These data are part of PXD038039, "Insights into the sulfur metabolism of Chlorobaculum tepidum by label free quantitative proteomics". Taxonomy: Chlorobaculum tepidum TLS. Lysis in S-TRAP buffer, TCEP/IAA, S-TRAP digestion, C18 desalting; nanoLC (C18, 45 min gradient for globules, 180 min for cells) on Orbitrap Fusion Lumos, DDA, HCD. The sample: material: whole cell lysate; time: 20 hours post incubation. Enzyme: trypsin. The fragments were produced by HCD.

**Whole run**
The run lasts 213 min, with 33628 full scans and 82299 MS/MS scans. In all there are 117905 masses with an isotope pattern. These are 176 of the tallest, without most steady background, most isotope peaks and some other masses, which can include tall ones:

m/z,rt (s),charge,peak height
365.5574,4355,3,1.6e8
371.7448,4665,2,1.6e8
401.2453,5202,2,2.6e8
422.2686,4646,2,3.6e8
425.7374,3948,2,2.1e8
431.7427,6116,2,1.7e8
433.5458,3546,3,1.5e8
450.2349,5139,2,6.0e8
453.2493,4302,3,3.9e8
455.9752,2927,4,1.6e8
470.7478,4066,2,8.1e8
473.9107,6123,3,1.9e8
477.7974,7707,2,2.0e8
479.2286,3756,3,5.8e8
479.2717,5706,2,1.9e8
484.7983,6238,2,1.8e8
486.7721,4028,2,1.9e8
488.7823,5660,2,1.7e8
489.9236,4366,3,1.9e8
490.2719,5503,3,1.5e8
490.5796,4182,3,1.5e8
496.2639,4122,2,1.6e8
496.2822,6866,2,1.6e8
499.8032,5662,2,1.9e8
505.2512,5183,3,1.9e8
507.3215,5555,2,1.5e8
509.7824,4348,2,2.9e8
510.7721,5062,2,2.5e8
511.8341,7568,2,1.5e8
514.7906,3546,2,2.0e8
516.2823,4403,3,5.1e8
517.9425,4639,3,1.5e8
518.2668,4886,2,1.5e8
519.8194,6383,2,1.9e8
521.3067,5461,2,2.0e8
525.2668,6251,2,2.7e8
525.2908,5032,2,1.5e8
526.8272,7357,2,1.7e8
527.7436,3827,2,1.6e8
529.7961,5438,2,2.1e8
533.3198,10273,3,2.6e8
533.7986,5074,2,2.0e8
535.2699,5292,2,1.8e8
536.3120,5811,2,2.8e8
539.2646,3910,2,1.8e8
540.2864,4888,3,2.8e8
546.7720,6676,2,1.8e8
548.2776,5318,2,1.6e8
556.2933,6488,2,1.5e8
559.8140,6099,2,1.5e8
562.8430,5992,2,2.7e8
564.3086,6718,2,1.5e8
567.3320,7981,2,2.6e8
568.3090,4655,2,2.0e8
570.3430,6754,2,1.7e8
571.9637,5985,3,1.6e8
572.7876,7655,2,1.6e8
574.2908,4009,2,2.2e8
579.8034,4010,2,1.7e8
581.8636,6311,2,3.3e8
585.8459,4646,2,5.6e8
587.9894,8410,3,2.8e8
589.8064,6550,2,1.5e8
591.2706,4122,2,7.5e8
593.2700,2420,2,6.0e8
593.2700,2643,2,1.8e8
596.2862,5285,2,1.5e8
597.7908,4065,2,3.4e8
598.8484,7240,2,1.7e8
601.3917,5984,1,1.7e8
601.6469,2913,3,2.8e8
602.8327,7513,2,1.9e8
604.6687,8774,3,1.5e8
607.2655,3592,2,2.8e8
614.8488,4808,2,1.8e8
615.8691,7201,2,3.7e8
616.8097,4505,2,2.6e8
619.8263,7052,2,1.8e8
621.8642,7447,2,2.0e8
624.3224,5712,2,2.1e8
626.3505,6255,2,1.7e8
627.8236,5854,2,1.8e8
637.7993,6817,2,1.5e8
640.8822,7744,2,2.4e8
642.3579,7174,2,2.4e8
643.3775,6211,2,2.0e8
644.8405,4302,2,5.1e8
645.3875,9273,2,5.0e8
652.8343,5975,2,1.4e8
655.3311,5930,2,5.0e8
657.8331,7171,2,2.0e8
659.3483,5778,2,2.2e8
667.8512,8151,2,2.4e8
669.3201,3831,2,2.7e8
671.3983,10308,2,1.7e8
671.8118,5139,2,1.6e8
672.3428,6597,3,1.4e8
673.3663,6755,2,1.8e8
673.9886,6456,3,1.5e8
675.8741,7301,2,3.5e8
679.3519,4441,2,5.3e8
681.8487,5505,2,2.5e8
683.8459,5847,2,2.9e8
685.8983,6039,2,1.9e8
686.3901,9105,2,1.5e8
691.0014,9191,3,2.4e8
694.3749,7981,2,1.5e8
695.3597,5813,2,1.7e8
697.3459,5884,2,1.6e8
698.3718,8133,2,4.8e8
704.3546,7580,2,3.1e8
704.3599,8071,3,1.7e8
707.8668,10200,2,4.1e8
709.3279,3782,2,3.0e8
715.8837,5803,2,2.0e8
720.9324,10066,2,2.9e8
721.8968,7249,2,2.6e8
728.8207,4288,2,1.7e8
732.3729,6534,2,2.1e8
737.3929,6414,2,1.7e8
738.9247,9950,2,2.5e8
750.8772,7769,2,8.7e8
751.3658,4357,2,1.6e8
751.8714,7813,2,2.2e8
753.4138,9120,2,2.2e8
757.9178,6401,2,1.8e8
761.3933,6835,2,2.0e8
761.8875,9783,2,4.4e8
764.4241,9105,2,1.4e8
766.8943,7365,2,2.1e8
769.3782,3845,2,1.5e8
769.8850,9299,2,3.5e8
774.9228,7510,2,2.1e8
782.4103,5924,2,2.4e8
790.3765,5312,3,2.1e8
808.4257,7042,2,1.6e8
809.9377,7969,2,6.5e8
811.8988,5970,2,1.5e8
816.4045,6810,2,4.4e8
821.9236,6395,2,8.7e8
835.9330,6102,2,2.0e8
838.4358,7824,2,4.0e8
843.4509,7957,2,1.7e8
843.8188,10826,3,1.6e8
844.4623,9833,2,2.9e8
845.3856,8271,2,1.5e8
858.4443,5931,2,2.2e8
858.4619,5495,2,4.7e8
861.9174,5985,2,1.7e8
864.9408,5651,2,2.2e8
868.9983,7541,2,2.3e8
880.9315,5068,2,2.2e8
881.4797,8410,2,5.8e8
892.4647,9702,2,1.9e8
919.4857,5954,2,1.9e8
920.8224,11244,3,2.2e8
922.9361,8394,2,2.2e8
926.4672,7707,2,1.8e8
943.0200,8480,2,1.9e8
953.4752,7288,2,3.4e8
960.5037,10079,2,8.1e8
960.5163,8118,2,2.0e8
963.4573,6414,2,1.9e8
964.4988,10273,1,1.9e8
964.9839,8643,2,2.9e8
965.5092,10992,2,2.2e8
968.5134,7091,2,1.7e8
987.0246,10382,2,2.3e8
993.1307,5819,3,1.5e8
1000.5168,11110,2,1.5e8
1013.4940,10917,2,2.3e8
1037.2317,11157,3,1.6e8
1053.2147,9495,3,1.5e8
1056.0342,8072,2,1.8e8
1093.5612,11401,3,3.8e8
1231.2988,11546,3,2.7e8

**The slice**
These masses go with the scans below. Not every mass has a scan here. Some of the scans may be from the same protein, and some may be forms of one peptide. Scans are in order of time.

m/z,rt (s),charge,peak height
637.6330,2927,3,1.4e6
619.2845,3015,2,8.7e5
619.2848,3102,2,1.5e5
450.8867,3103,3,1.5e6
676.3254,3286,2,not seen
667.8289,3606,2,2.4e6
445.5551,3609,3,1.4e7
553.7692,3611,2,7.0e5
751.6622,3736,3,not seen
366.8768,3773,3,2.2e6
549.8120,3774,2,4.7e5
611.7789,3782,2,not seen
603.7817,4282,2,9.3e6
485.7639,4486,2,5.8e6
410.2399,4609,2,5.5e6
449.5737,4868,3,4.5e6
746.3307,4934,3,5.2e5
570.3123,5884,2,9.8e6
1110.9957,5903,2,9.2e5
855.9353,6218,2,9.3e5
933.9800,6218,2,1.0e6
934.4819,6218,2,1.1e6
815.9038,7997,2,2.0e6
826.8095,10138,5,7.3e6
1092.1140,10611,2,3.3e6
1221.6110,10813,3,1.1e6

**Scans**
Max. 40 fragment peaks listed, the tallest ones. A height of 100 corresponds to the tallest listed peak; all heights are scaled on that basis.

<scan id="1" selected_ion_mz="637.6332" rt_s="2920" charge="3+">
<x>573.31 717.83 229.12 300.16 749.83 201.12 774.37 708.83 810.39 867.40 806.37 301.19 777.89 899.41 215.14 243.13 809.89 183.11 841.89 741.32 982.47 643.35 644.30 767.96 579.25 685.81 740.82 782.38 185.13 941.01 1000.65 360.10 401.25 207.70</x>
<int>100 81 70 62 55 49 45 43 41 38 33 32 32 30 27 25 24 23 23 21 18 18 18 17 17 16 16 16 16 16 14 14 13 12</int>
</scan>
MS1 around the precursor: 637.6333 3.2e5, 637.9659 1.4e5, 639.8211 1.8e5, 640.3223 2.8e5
Rank 1: LDAIEEEEM[Oxidation]KKM[Oxidation]QER
Conf.: highly likely, 90%
Runners-up: none
From: Small ribosomal subunit protein uS3 (rpsC, Q8KAH8)
Annotated peaks:
mz,ion
201.12,a2+
229.12,b2+
300.16,b3+
579.25,y4+
643.35,y5-CH4SO+
717.83,y11-CH4SO++
740.82,y11-H2O++
741.32,y11-NH3++
749.83,y11++
774.37,y12-CH4SO++
806.37,y12++
809.89,y13-CH4SO++
810.39,y13-CH4SO++ isotope
841.89,y13++
867.40,y14-CH4SO++
899.41,y14++
982.47,y7+

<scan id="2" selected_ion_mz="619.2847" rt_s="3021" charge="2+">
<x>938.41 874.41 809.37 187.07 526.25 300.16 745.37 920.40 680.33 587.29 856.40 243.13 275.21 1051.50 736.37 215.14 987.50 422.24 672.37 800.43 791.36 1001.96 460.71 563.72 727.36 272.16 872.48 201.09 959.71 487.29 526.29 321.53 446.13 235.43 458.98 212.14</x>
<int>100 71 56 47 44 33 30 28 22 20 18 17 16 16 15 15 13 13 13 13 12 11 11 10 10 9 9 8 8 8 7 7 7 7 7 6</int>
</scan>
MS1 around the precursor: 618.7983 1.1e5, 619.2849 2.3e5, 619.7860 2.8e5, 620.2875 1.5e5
Rank 1: DAIEEEEM[Oxidation]KK
Conf.: almost certain, 99%
Runners-up: none
From: Small ribosomal subunit protein uS3 (rpsC, Q8KAH8)
Annotated peaks:
mz,ion
187.07,b2+
215.14,int IE-CO
243.13,int IE
272.16,a3+
275.21,y2+
300.16,b3+
422.24,y3+
460.71,y7-H2O++
487.29,y4-CH4SO+
526.25,y8++
587.29,precursor-CH4SO++
680.33,y5+
745.37,y6-CH4SO+
791.36,y6-H2O+
809.37,y6+
874.41,y7-CH4SO+
920.40,y7-H2O+
938.41,y7+
987.50,y8-CH4SO+
1051.50,y8+

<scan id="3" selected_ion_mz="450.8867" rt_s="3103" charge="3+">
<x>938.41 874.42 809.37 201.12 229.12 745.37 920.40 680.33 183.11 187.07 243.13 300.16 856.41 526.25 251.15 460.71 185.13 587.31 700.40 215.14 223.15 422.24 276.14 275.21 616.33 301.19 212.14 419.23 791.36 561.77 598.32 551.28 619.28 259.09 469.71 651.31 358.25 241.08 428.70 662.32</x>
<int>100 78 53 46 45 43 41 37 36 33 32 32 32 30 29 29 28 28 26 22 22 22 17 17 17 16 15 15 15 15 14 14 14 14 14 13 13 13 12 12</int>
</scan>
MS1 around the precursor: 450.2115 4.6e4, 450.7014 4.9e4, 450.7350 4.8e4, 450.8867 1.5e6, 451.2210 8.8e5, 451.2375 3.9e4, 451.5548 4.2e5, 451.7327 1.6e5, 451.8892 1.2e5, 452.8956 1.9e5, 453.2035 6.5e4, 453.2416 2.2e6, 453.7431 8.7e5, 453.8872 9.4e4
Relative to scan 2, the neutral mass is about 113.08 Da heavier. Recurring here: scan 2's y2+, y3+, y5+, y6+, y7+ and y8++. Shifted by that mass: that scan's b2+ to 300.16 (b3+ here).
Rank 1: LDAIEEEEM[Oxidation]KK
Conf.: almost certain, 99%
Runners-up: none
From: Small ribosomal subunit protein uS3 (rpsC, Q8KAH8)
Annotated peaks:
mz,ion
185.13,int AI
187.07,int DA
201.12,a2+
215.14,int IE-CO
229.12,b2+
241.08,int EE-H2O
243.13,int IE
259.09,int EE
275.21,y2+
276.14,int M[Oxidation]K
300.16,b3+
358.25,y3-CH4SO+
422.24,y3+
460.71,y7-H2O++
469.71,y7++
526.25,y8++
551.28,y4+
561.77,y9++
616.33,y5-CH4SO+
619.28,y10++
662.32,y5-H2O+
680.33,y5+
745.37,y6-CH4SO+
791.36,y6-H2O+
809.37,y6+
874.42,y7-CH4SO+
920.40,y7-H2O+
938.41,y7+

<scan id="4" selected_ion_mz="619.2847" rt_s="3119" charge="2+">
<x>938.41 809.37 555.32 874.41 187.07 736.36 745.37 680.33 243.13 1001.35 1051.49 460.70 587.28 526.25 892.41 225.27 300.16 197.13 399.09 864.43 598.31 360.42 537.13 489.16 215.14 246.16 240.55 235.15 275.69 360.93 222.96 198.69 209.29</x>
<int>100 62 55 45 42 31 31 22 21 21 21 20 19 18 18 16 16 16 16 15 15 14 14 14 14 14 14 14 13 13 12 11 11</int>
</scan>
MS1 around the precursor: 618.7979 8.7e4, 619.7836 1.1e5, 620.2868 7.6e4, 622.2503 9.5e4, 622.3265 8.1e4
The same precursor as scan 2, but 2 min later. Recurring here: scan 2's b2+, b3+, y5+, y6+, y7+, y8+ and y8++.
Rank 1: DAIEEEEM[Oxidation]KK
Conf.: more likely than not, 80%
Runners-up: none
From: Small ribosomal subunit protein uS3 (rpsC, Q8KAH8), if the peptide is right
Annotated peaks:
mz,ion
187.07,b2+
300.16,b3+
460.70,y7-H2O++
526.25,y8++
587.28,precursor-CH4SO++
680.33,y5+
745.37,y6-CH4SO+
809.37,y6+
874.41,y7-CH4SO+
938.41,y7+
1051.49,y8+

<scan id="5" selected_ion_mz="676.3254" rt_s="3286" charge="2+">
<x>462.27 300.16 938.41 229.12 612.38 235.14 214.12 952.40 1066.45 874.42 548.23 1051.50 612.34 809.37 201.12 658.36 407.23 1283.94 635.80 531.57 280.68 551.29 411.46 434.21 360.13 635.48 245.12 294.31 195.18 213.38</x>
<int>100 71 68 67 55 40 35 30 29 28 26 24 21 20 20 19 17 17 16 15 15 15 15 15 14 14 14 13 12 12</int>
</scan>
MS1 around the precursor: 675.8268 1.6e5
Rank 1: LDAIEEEEM[Oxidation]KK isolated at M+1
Conf.: almost certain, 99%
Runners-up: none
From: Small ribosomal subunit protein uS3 (rpsC, Q8KAH8)
Annotated peaks:
mz,ion
201.12,a2+
229.12,b2+
300.16,b3+
551.29,y4+
809.37,y6+
874.42,y7-CH4SO+
938.41,y7+
1051.50,y8+

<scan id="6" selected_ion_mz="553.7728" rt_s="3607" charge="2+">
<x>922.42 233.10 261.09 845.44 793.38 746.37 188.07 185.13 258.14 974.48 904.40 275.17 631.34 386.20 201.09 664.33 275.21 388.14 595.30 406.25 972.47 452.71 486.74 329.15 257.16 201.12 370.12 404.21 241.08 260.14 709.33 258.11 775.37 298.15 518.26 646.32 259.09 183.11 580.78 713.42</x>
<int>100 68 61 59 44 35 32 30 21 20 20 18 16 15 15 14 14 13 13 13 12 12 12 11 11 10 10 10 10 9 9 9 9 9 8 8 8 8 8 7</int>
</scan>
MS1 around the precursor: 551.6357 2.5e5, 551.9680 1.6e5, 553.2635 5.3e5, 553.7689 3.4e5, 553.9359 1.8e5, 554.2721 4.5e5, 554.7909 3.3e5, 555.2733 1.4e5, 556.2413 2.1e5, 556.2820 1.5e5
Rank 1: AIEEEEMKK
Conf.: almost certain, 99%
Runners-up: none
From: Small ribosomal subunit protein uS3 (rpsC, Q8KAH8)
Annotated peaks:
mz,ion
185.13,b2+
275.21,y2+
370.12,int EEE-H2O
388.14,int EEE
406.25,y3+
452.71,y7-H2O++
518.26,y8++
646.32,y5-H2O+
664.33,y5+
775.37,y6-H2O+
793.38,y6+
904.40,y7-H2O+
922.42,y7+

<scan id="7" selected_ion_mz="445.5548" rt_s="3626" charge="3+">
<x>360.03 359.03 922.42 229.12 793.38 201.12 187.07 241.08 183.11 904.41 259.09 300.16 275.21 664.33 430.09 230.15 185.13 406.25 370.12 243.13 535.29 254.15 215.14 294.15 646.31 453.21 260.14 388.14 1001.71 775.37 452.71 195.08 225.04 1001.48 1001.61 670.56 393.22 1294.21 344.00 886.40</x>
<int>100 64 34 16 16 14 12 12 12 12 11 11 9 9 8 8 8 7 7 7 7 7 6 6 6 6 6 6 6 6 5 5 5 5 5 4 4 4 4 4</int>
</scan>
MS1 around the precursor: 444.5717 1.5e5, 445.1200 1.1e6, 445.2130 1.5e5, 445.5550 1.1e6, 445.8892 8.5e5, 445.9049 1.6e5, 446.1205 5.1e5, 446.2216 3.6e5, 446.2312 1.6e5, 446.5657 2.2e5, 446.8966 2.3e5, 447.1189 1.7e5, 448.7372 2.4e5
Relative to scan 3, this peptide measures about 16.00 Da lighter. Shared peaks include that scan's b2+, b3+ and y2+. Moved by the same mass: that scan's y3+ to 406.25, y4+ to 535.29, y5+ to 664.33, y6+ to 793.38, y7+ to 922.42.
Rank 1: LDAIEEEEMKK
Conf.: almost certain, 99%
Runners-up: none
From: Small ribosomal subunit protein uS3 (rpsC, Q8KAH8)
Annotated peaks:
mz,ion
201.12,a2+
229.12,b2+
275.21,y2+
300.16,b3+
370.12,int EEE-H2O
388.14,int EEE
406.25,y3+
452.71,y7-H2O++
453.21,y7-H2O++ isotope
535.29,y4+
664.33,y5+
775.37,y6-H2O+
793.38,y6+
904.41,y7-H2O+
922.42,y7+

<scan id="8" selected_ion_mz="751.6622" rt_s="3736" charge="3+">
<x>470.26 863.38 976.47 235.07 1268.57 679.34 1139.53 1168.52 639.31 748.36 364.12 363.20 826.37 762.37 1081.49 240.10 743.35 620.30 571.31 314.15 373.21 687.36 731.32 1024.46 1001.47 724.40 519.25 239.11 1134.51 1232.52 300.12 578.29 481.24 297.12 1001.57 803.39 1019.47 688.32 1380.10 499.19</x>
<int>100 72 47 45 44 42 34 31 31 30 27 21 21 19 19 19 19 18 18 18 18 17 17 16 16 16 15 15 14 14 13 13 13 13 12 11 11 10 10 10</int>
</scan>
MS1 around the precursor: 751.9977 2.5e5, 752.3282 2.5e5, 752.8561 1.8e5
Rank 1: QNAVTTTSAM[Oxidation]SGDFM[Oxidation]TSQSTR
Conf.: highly likely, 90%
Runners-up: none
From: GTP cyclohydrolase 1 (folE, Q8KEA8)
Annotated peaks:
mz,ion
297.12,b3-NH3+
314.15,b3+
363.20,y3+
578.29,y5+
679.34,y6+
803.39,b8+
826.37,y7+
1024.46,y9-CH4SO+
1081.49,y10-CH4SO+
1168.52,y11-CH4SO+
1232.52,y11+
Likely interfering peptide: QQIDSETMTPPEK [z=2] - y3+ 373.21, y4+ 470.26, y5+ 571.31, y9+ 1019.47

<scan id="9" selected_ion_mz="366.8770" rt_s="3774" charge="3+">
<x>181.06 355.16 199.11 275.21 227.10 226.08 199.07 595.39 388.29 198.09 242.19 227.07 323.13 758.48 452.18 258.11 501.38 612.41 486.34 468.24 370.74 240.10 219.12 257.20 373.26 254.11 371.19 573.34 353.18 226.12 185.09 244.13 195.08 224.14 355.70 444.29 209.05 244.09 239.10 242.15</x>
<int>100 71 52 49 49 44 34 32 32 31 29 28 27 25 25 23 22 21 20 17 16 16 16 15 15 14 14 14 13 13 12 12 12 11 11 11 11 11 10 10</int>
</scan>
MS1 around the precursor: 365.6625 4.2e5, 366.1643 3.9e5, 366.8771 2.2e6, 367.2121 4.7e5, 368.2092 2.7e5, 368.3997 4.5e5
Rank 1: QDPEQLLKK
Conf.: almost certain, 99%
Runners-up: none
From: GTP cyclohydrolase 1 (folE, Q8KEA8)
Annotated peaks:
mz,ion
226.08,b2-H2O+
227.07,b2-NH3+
244.09,b2+
257.20,y2-H2O+
275.21,y2+
323.13,b3-H2O+
353.18,int EQL-H2O
355.16,int PEQ
370.74,y6-H2O++
371.19,int EQL
388.29,y3+
452.18,b4-H2O+
468.24,b8-NH3++
501.38,y4+
612.41,y5-NH3+
758.48,y6+

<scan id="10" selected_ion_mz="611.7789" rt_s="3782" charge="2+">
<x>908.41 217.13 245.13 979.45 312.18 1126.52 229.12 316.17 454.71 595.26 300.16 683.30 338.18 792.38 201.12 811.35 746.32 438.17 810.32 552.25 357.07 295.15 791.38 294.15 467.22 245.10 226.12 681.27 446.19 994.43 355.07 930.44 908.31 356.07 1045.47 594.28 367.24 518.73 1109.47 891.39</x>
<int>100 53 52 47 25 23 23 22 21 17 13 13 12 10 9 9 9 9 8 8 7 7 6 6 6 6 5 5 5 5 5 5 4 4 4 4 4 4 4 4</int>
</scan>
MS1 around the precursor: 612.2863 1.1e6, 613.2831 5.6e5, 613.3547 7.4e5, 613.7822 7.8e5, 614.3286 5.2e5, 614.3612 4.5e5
Relative to scan 3, this peptide measures about 128.10 Da lighter. The peaks in common include that scan's b2+ and b3+. Moved by the same mass: scan 3's y3+ to 294.15 (y2+ here), y6+ to 681.27 (y5+ here), y7+ to 810.32 (y6+ here).
Rank 1: LDAIEEEEM[Oxidation]K
Conf.: highly likely, 90%
Runners-up: none
From: Small ribosomal subunit protein uS3 (rpsC, Q8KAH8)
Annotated peaks:
mz,ion
201.12,a2+
229.12,b2+
294.15,y2+
300.16,b3+
681.27,y5+
746.32,y6-CH4SO+
810.32,y6+
930.44,y8-CH4SO+
1045.47,y9-CH4SO+
1109.47,y9+

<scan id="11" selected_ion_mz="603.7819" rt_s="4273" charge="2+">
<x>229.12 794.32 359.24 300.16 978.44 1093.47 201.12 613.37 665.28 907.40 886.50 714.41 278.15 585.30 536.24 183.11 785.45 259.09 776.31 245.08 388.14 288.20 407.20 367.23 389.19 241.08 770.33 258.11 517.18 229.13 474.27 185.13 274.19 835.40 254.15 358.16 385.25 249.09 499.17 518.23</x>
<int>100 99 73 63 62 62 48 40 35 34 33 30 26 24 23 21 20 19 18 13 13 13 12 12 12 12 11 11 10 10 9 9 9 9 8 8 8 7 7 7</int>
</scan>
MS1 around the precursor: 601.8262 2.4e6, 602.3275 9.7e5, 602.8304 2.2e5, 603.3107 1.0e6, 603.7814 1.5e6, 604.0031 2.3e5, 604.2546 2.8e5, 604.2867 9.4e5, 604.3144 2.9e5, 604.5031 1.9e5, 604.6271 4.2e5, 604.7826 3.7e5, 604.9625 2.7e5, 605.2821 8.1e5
Relative to scan 10, the neutral mass is about 15.99 Da lighter. The peaks in common include scan 10's b2+ and b3+. Shifted by that mass: scan 10's y2+ to 278.15, y5+ to 665.28, y6+ to 794.32, y9+ to 1093.47.
Rank 1: LDAIEEEEMK
Conf.: almost certain, 99%
Runners-up: none
From: Small ribosomal subunit protein uS3 (rpsC, Q8KAH8)
Annotated peaks:
mz,ion
185.13,int AI
201.12,a2+
229.12,b2+
241.08,int EE-H2O
259.09,int EE
278.15,y2+
300.16,b3+
388.14,int EEE
389.19,y3-H2O+
407.20,y3+
517.18,int EEEE
518.23,y4-H2O+
536.24,y4+
665.28,y5+
776.31,y6-H2O+
794.32,y6+
907.40,y7+
978.44,y8+
1093.47,y9+
Likely interfering peptide: ATM[Oxidation]TATPVELR [z=2] - y2+ 288.20, y5+ 613.37, y6+ 714.41, y7+ 785.45, y8+ 886.50

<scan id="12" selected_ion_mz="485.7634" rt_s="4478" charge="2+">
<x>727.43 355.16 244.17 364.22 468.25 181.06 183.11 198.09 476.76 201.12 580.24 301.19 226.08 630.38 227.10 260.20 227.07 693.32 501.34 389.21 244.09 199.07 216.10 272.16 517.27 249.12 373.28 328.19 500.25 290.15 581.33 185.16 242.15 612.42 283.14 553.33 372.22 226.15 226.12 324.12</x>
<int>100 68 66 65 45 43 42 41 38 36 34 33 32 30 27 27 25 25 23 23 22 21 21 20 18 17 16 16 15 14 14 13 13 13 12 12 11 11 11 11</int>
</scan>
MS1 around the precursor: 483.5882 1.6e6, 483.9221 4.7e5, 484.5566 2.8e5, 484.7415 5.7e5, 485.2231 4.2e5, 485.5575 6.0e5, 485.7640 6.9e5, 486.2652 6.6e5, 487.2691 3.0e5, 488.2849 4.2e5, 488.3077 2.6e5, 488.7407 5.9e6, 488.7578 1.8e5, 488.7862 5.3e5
Against scan 9, the neutral mass is about 128.10 Da lighter. Recurring here: scan 9's b2+. Moved by the same mass: that scan's y3+ to 260.20 (y2+ here), y4+ to 373.28 (y3+ here), y6+ to 630.38 (y5+ here).
Rank 1: QDPEQLLK
Conf.: almost certain, 99%
Runners-up: none
From: GTP cyclohydrolase 1 (folE, Q8KEA8)
Annotated peaks:
mz,ion
216.10,a2+
226.08,b2-H2O+
227.07,b2-NH3+
227.10,int PE
242.15,int QL
244.09,b2+
260.20,y2+
324.12,b3-NH3+
355.16,int PEQ
364.22,y6++
373.28,y3+
468.25,int PEQL
476.76,precursor-H2O++
501.34,y4+
580.24,b5-H2O+
581.33,int PEQLL
630.38,y5+
693.32,b6-H2O+
727.43,y6+

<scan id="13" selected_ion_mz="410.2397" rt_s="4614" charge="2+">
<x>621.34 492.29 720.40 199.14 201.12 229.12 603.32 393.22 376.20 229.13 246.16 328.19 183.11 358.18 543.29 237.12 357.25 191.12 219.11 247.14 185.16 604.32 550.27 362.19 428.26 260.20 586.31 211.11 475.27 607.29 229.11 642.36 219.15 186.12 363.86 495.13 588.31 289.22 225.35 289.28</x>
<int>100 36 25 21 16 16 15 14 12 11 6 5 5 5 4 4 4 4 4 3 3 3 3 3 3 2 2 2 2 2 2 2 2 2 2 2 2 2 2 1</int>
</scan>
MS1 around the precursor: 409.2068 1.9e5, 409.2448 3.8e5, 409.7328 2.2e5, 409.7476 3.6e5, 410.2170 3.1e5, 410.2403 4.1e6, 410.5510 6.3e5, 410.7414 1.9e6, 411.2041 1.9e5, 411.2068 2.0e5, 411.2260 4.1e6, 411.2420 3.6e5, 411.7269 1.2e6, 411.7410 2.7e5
Rank 1: VVEVFAR
Conf.: almost certain, 99%
Runners-up: none
From: GTP cyclohydrolase 1 (folE, Q8KEA8)
Annotated peaks:
mz,ion
191.12,int FA-CO
199.14,b2+
201.12,int VE-CO
211.11,int VE-H2O
219.11,int FA
219.15,int VF-CO
229.12,int VE
229.13,y2-NH3+
246.16,y2+
247.14,int VF
328.19,b3+
376.20,y3-NH3+
393.22,y3+
475.27,y4-NH3+
492.29,y4+
603.32,y5-H2O+
621.34,y5+
720.40,y6+

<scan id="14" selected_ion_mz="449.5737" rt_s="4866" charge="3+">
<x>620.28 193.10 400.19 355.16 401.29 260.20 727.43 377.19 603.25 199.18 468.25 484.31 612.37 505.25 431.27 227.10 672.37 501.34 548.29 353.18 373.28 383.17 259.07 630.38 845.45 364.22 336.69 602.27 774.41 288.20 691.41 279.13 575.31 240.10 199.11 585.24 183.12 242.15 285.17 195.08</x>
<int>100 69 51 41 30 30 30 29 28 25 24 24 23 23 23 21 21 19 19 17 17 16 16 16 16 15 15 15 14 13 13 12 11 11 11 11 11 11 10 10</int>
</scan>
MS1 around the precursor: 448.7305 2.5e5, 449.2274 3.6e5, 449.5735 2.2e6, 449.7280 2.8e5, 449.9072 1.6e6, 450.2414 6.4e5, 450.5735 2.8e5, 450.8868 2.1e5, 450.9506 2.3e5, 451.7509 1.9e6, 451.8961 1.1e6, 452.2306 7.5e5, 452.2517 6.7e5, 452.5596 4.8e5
Compared with scan 12, the neutral mass is about 376.19 Da heavier. Shared peaks include scan 12's y2+, y3+, y4+, y5+, y6+ and y6++. Moved by the same mass: scan 12's b2+ to 620.28 (b5+ here).
Rank 1: GYRQDPEQLLK
Conf.: almost certain, 99%
Runners-up: none
From: GTP cyclohydrolase 1 (folE, Q8KEA8)
Annotated peaks:
mz,ion
193.10,a2+
199.11,int PE-CO
227.10,int PE
242.15,int QL
260.20,y2+
285.17,int RQ
355.16,int PEQ
364.22,y6++
373.28,y3+
377.19,b3+
400.19,int RQD
468.25,int PEQL
484.31,y4-NH3+
501.34,y4+
505.25,b4+
602.27,b5-H2O+
603.25,b5-NH3+
612.37,y5-H2O+
620.28,b5+
630.38,y5+
727.43,y6+

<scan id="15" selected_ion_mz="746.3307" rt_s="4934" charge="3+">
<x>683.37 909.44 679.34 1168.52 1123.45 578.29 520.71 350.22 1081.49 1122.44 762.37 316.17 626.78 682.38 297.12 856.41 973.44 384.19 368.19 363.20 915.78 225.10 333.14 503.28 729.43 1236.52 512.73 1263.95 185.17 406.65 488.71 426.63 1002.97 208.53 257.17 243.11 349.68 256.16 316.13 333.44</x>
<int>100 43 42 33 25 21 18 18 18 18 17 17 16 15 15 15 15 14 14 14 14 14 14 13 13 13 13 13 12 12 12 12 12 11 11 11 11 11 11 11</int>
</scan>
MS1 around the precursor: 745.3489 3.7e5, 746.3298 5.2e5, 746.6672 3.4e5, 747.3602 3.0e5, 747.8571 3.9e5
Relative to scan 8, this peptide measures about 15.99 Da lighter. The peaks in common include that scan's y3+, y5+ and y6+.
Rank 1: QNAVTTTSAMSGDFM[Oxidation]TSQSTR
Conf.: highly likely, 85%
Runners-up: QNAVTTTSAM[Oxidation]SGDFMTSQSTR (less likely, 5%)
Localization is not certain.
From: GTP cyclohydrolase 1 (folE, Q8KEA8)
Annotated peaks, assuming the first:
mz,ion
225.10,b2-H2O+
243.11,b2+
297.12,b3-NH3+
363.20,y3+
578.29,y5+
679.34,y6+
762.37,y7-CH4SO+
856.41,b9-H2O+
909.44,y8-CH4SO+
973.44,y8+
1081.49,y10-CH4SO+
1168.52,y11-CH4SO+

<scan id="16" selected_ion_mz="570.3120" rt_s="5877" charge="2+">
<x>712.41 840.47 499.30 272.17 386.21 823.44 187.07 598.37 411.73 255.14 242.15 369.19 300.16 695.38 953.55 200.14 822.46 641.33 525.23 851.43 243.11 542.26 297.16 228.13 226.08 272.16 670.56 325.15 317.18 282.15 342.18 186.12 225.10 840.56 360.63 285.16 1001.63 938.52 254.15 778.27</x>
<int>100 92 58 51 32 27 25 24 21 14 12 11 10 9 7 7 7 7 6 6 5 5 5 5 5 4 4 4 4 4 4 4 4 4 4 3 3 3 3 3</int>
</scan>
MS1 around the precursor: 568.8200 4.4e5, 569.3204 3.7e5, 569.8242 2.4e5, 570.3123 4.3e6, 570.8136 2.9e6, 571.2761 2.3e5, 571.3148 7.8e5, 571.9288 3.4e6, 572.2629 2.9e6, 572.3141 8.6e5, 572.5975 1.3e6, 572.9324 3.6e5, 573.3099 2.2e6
Rank 1: DAIQNVLNPR
Conf.: almost certain, 99%
Runners-up: none
From: GTP cyclohydrolase 1 (folE, Q8KEA8)
Annotated peaks:
mz,ion
187.07,b2+
200.14,int LN-CO
228.13,int LN
242.15,int IQ
243.11,int QN
255.14,y2-NH3+
272.16,a3+
272.17,y2+
282.15,b3-H2O+
300.16,b3+
342.18,int QNV
369.19,y3-NH3+
386.21,y3+
499.30,y4+
525.23,b5-NH3+
542.26,b5+
598.37,y5+
641.33,b6+
695.38,y6-NH3+
712.41,y6+
823.44,y7-NH3+
840.47,y7+
953.55,y8+

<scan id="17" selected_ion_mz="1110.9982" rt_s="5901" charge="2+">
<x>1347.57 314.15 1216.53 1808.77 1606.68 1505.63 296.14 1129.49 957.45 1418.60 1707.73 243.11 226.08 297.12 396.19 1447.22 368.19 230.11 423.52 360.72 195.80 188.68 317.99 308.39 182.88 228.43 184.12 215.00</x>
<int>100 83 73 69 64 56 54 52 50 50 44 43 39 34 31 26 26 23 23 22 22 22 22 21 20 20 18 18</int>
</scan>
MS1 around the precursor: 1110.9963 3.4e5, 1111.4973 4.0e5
Rank 1: QNAVTTTSAMSGDFMTSQSTR
Conf.: almost certain, 99%
Runners-up: none
From: GTP cyclohydrolase 1 (folE, Q8KEA8)
Annotated peaks:
mz,ion
226.08,b2-NH3+
243.11,b2+
296.14,b3-H2O+
297.12,b3-NH3+
314.15,b3+
396.19,b4-NH3+
957.45,y8+
1129.49,y10+
1216.53,y11+
1347.57,y12+
1418.60,y13+
1505.63,y14+
1606.68,y15+
1707.73,y16+
1808.77,y17+

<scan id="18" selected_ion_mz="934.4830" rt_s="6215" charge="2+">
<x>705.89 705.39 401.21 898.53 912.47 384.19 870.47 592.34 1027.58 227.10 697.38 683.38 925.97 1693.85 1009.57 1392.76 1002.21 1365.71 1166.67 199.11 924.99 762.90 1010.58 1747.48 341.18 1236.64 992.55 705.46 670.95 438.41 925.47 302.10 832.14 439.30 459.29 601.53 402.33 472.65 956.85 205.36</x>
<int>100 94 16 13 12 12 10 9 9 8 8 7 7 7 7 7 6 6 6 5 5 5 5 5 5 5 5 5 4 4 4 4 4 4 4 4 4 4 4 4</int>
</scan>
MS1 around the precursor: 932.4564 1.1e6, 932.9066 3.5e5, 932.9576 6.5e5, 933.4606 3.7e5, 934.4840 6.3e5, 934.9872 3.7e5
Rank 1: GVGEDPEREGLLLTPER isolated at M+1
Conf.: highly likely, 90%
Runners-up: none
From: GTP cyclohydrolase 1 (folE, Q8KEA8)
Annotated peaks:
mz,ion
199.11,int TP
227.10,int PE
302.10,int GED
384.19,y3-NH3+
401.21,y3+
592.34,y10++
705.39,y12++
705.89,y12++ isotope
762.90,y13++
898.53,y8+
924.99,precursor-H2O++
925.47,precursor-NH3++
925.97,precursor-NH3++ isotope
1009.57,y9-H2O+
1027.58,y9+
1166.67,y10-NH3+
1365.71,b13+
1392.76,y12-NH3+
1693.85,y15-NH3+

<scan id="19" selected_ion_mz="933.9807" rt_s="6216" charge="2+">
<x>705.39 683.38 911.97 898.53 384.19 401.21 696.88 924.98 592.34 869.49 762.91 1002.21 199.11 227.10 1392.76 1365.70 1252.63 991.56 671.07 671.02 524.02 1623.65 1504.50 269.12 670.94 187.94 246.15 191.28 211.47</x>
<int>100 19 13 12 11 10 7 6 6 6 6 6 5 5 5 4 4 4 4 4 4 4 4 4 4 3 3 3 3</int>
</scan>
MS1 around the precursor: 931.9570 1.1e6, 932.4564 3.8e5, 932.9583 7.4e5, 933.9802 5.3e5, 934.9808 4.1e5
Rank 1: GVGEDPEREGLLLTPER
Conf.: highly likely, 90%
Runners-up: none
From: GTP cyclohydrolase 1 (folE, Q8KEA8)
Annotated peaks:
mz,ion
199.11,int TP
227.10,int PE
384.19,y3-NH3+
401.21,y3+
592.34,y10++
696.88,y12-NH3++
705.39,y12++
762.91,y13++
898.53,y8+
924.98,precursor-H2O++
1252.63,b12+
1365.70,b13+
1392.76,y12-NH3+

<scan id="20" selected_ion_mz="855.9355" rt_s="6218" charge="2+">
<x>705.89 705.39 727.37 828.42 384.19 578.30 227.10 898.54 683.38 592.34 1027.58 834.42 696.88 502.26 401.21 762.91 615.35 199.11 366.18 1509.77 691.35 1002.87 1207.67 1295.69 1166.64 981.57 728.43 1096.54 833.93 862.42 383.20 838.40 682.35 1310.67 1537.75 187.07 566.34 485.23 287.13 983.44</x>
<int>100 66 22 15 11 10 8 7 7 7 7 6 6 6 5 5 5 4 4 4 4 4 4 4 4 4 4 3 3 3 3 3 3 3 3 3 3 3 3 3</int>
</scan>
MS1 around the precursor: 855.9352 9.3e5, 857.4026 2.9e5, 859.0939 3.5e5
Against scan 19, this peptide measures about 156.09 Da lighter. The two peak together, so the shorter may have broken off the longer in the ion source. The peaks in common include scan 19's y3+, y8+, y10++, y12++ and y13++.
Rank 1: GEDPEREGLLLTPER
Conf.: almost certain, 99%
Runners-up: none
From: GTP cyclohydrolase 1 (folE, Q8KEA8)
Annotated peaks:
mz,ion
187.07,b2+
199.11,int TP
227.10,int PE
287.13,y2-NH3+
383.20,y3-H2O+
384.19,y3-NH3+
401.21,y3+
485.23,y4-NH3+
502.26,y4+
592.34,y10++
615.35,y5+
682.35,int PEREGL
696.88,y12-NH3++
705.39,y12++
705.89,y12++ isotope
728.43,y6+
762.91,y13++
898.54,y8+
983.44,b9+
1027.58,y9+
1166.64,y10-NH3+
1295.69,y11-NH3+
1310.67,b12+

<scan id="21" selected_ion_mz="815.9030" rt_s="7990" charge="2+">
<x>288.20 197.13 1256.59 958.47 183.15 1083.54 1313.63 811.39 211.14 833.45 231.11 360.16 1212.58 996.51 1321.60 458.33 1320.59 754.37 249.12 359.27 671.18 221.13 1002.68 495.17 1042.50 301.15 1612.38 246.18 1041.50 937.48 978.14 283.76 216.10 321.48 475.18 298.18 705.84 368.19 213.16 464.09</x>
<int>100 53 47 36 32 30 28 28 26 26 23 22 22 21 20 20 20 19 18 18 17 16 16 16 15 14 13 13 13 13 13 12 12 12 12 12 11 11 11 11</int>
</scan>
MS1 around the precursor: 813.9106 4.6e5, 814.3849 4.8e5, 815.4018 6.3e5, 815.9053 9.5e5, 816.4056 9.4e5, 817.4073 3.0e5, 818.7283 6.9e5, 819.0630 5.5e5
Rank 1: AVFTESYDEMVLVK
Conf.: almost certain, 99%
Runners-up: none
From: GTP cyclohydrolase 1 (folE, Q8KEA8)
Annotated peaks:
mz,ion
246.18,y2+
359.27,y3+
360.16,int EMV
458.33,y4+
495.17,int ESYD
833.45,y7+
996.51,y8+
1083.54,y9+
1212.58,y10+
1313.63,y11+
Likely interfering peptide: VPLSQM[Oxidation]FGYSTDLR [z=2] - b2+ 197.13, y2+ 288.20, y6+ 754.37, y7+ 811.39, y8+ 958.47, y11+ 1320.59

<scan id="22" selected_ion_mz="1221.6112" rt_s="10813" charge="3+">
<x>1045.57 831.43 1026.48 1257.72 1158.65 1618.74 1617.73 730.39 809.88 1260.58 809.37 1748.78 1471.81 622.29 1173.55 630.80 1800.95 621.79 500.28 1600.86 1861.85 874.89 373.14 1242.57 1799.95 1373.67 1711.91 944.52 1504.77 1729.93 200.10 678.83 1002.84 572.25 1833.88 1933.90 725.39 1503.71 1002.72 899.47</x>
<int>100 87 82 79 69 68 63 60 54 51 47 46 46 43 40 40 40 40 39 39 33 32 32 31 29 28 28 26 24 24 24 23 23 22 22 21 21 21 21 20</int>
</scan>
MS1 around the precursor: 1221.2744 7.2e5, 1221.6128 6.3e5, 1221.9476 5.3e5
Rank 1: none found

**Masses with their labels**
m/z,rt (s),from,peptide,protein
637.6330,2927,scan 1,LDAIEEEEM[Oxidation]KKM[Oxidation]QER,rpsC
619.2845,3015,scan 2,DAIEEEEM[Oxidation]KK,rpsC
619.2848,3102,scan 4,DAIEEEEM[Oxidation]KK (uncertain),"rpsC, if the peptide is right"
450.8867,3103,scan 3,LDAIEEEEM[Oxidation]KK,rpsC
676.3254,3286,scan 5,LDAIEEEEM[Oxidation]KK isolated at M+1,rpsC
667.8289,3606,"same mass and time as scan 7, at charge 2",LDAIEEEEMKK,rpsC
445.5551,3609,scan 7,LDAIEEEEMKK,rpsC
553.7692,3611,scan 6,AIEEEEMKK,rpsC
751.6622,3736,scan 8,QNAVTTTSAM[Oxidation]SGDFM[Oxidation]TSQSTR,folE
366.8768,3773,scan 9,QDPEQLLKK,folE
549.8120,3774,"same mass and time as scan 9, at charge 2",QDPEQLLKK,folE
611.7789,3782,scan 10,LDAIEEEEM[Oxidation]K,rpsC
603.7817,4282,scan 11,LDAIEEEEMK,rpsC
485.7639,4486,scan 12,QDPEQLLK,folE
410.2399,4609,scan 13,VVEVFAR,folE
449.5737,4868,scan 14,GYRQDPEQLLK,folE
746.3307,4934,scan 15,QNAVTTTSAMSGDFM[Oxidation]TSQSTR (site uncertain),folE
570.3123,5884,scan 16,DAIQNVLNPR,folE
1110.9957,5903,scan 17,QNAVTTTSAMSGDFMTSQSTR,folE
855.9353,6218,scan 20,GEDPEREGLLLTPER,folE
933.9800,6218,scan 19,GVGEDPEREGLLLTPER,folE
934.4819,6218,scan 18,GVGEDPEREGLLLTPER isolated at M+1,folE
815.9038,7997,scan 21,AVFTESYDEMVLVK,folE
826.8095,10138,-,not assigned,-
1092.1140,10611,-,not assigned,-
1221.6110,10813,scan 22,not assigned,-

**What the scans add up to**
- Scans 1, 2, 3, 5, 6, 7, 10 and 11: 5 peptides of Small ribosomal subunit protein uS3 (rpsC, Q8KAH8). These scans cover residues 214-228 of its 253 residues. Scan 4 may belong here too.
- Scans 8, 9, 12, 13, 14, 15, 16, 17, 18, 19, 20 and 21: 9 peptides of GTP cyclohydrolase 1 (folE, Q8KEA8). These scans cover residues 54-70, 81-106, 144-150, 164-173 and 194-214 of its 224 residues.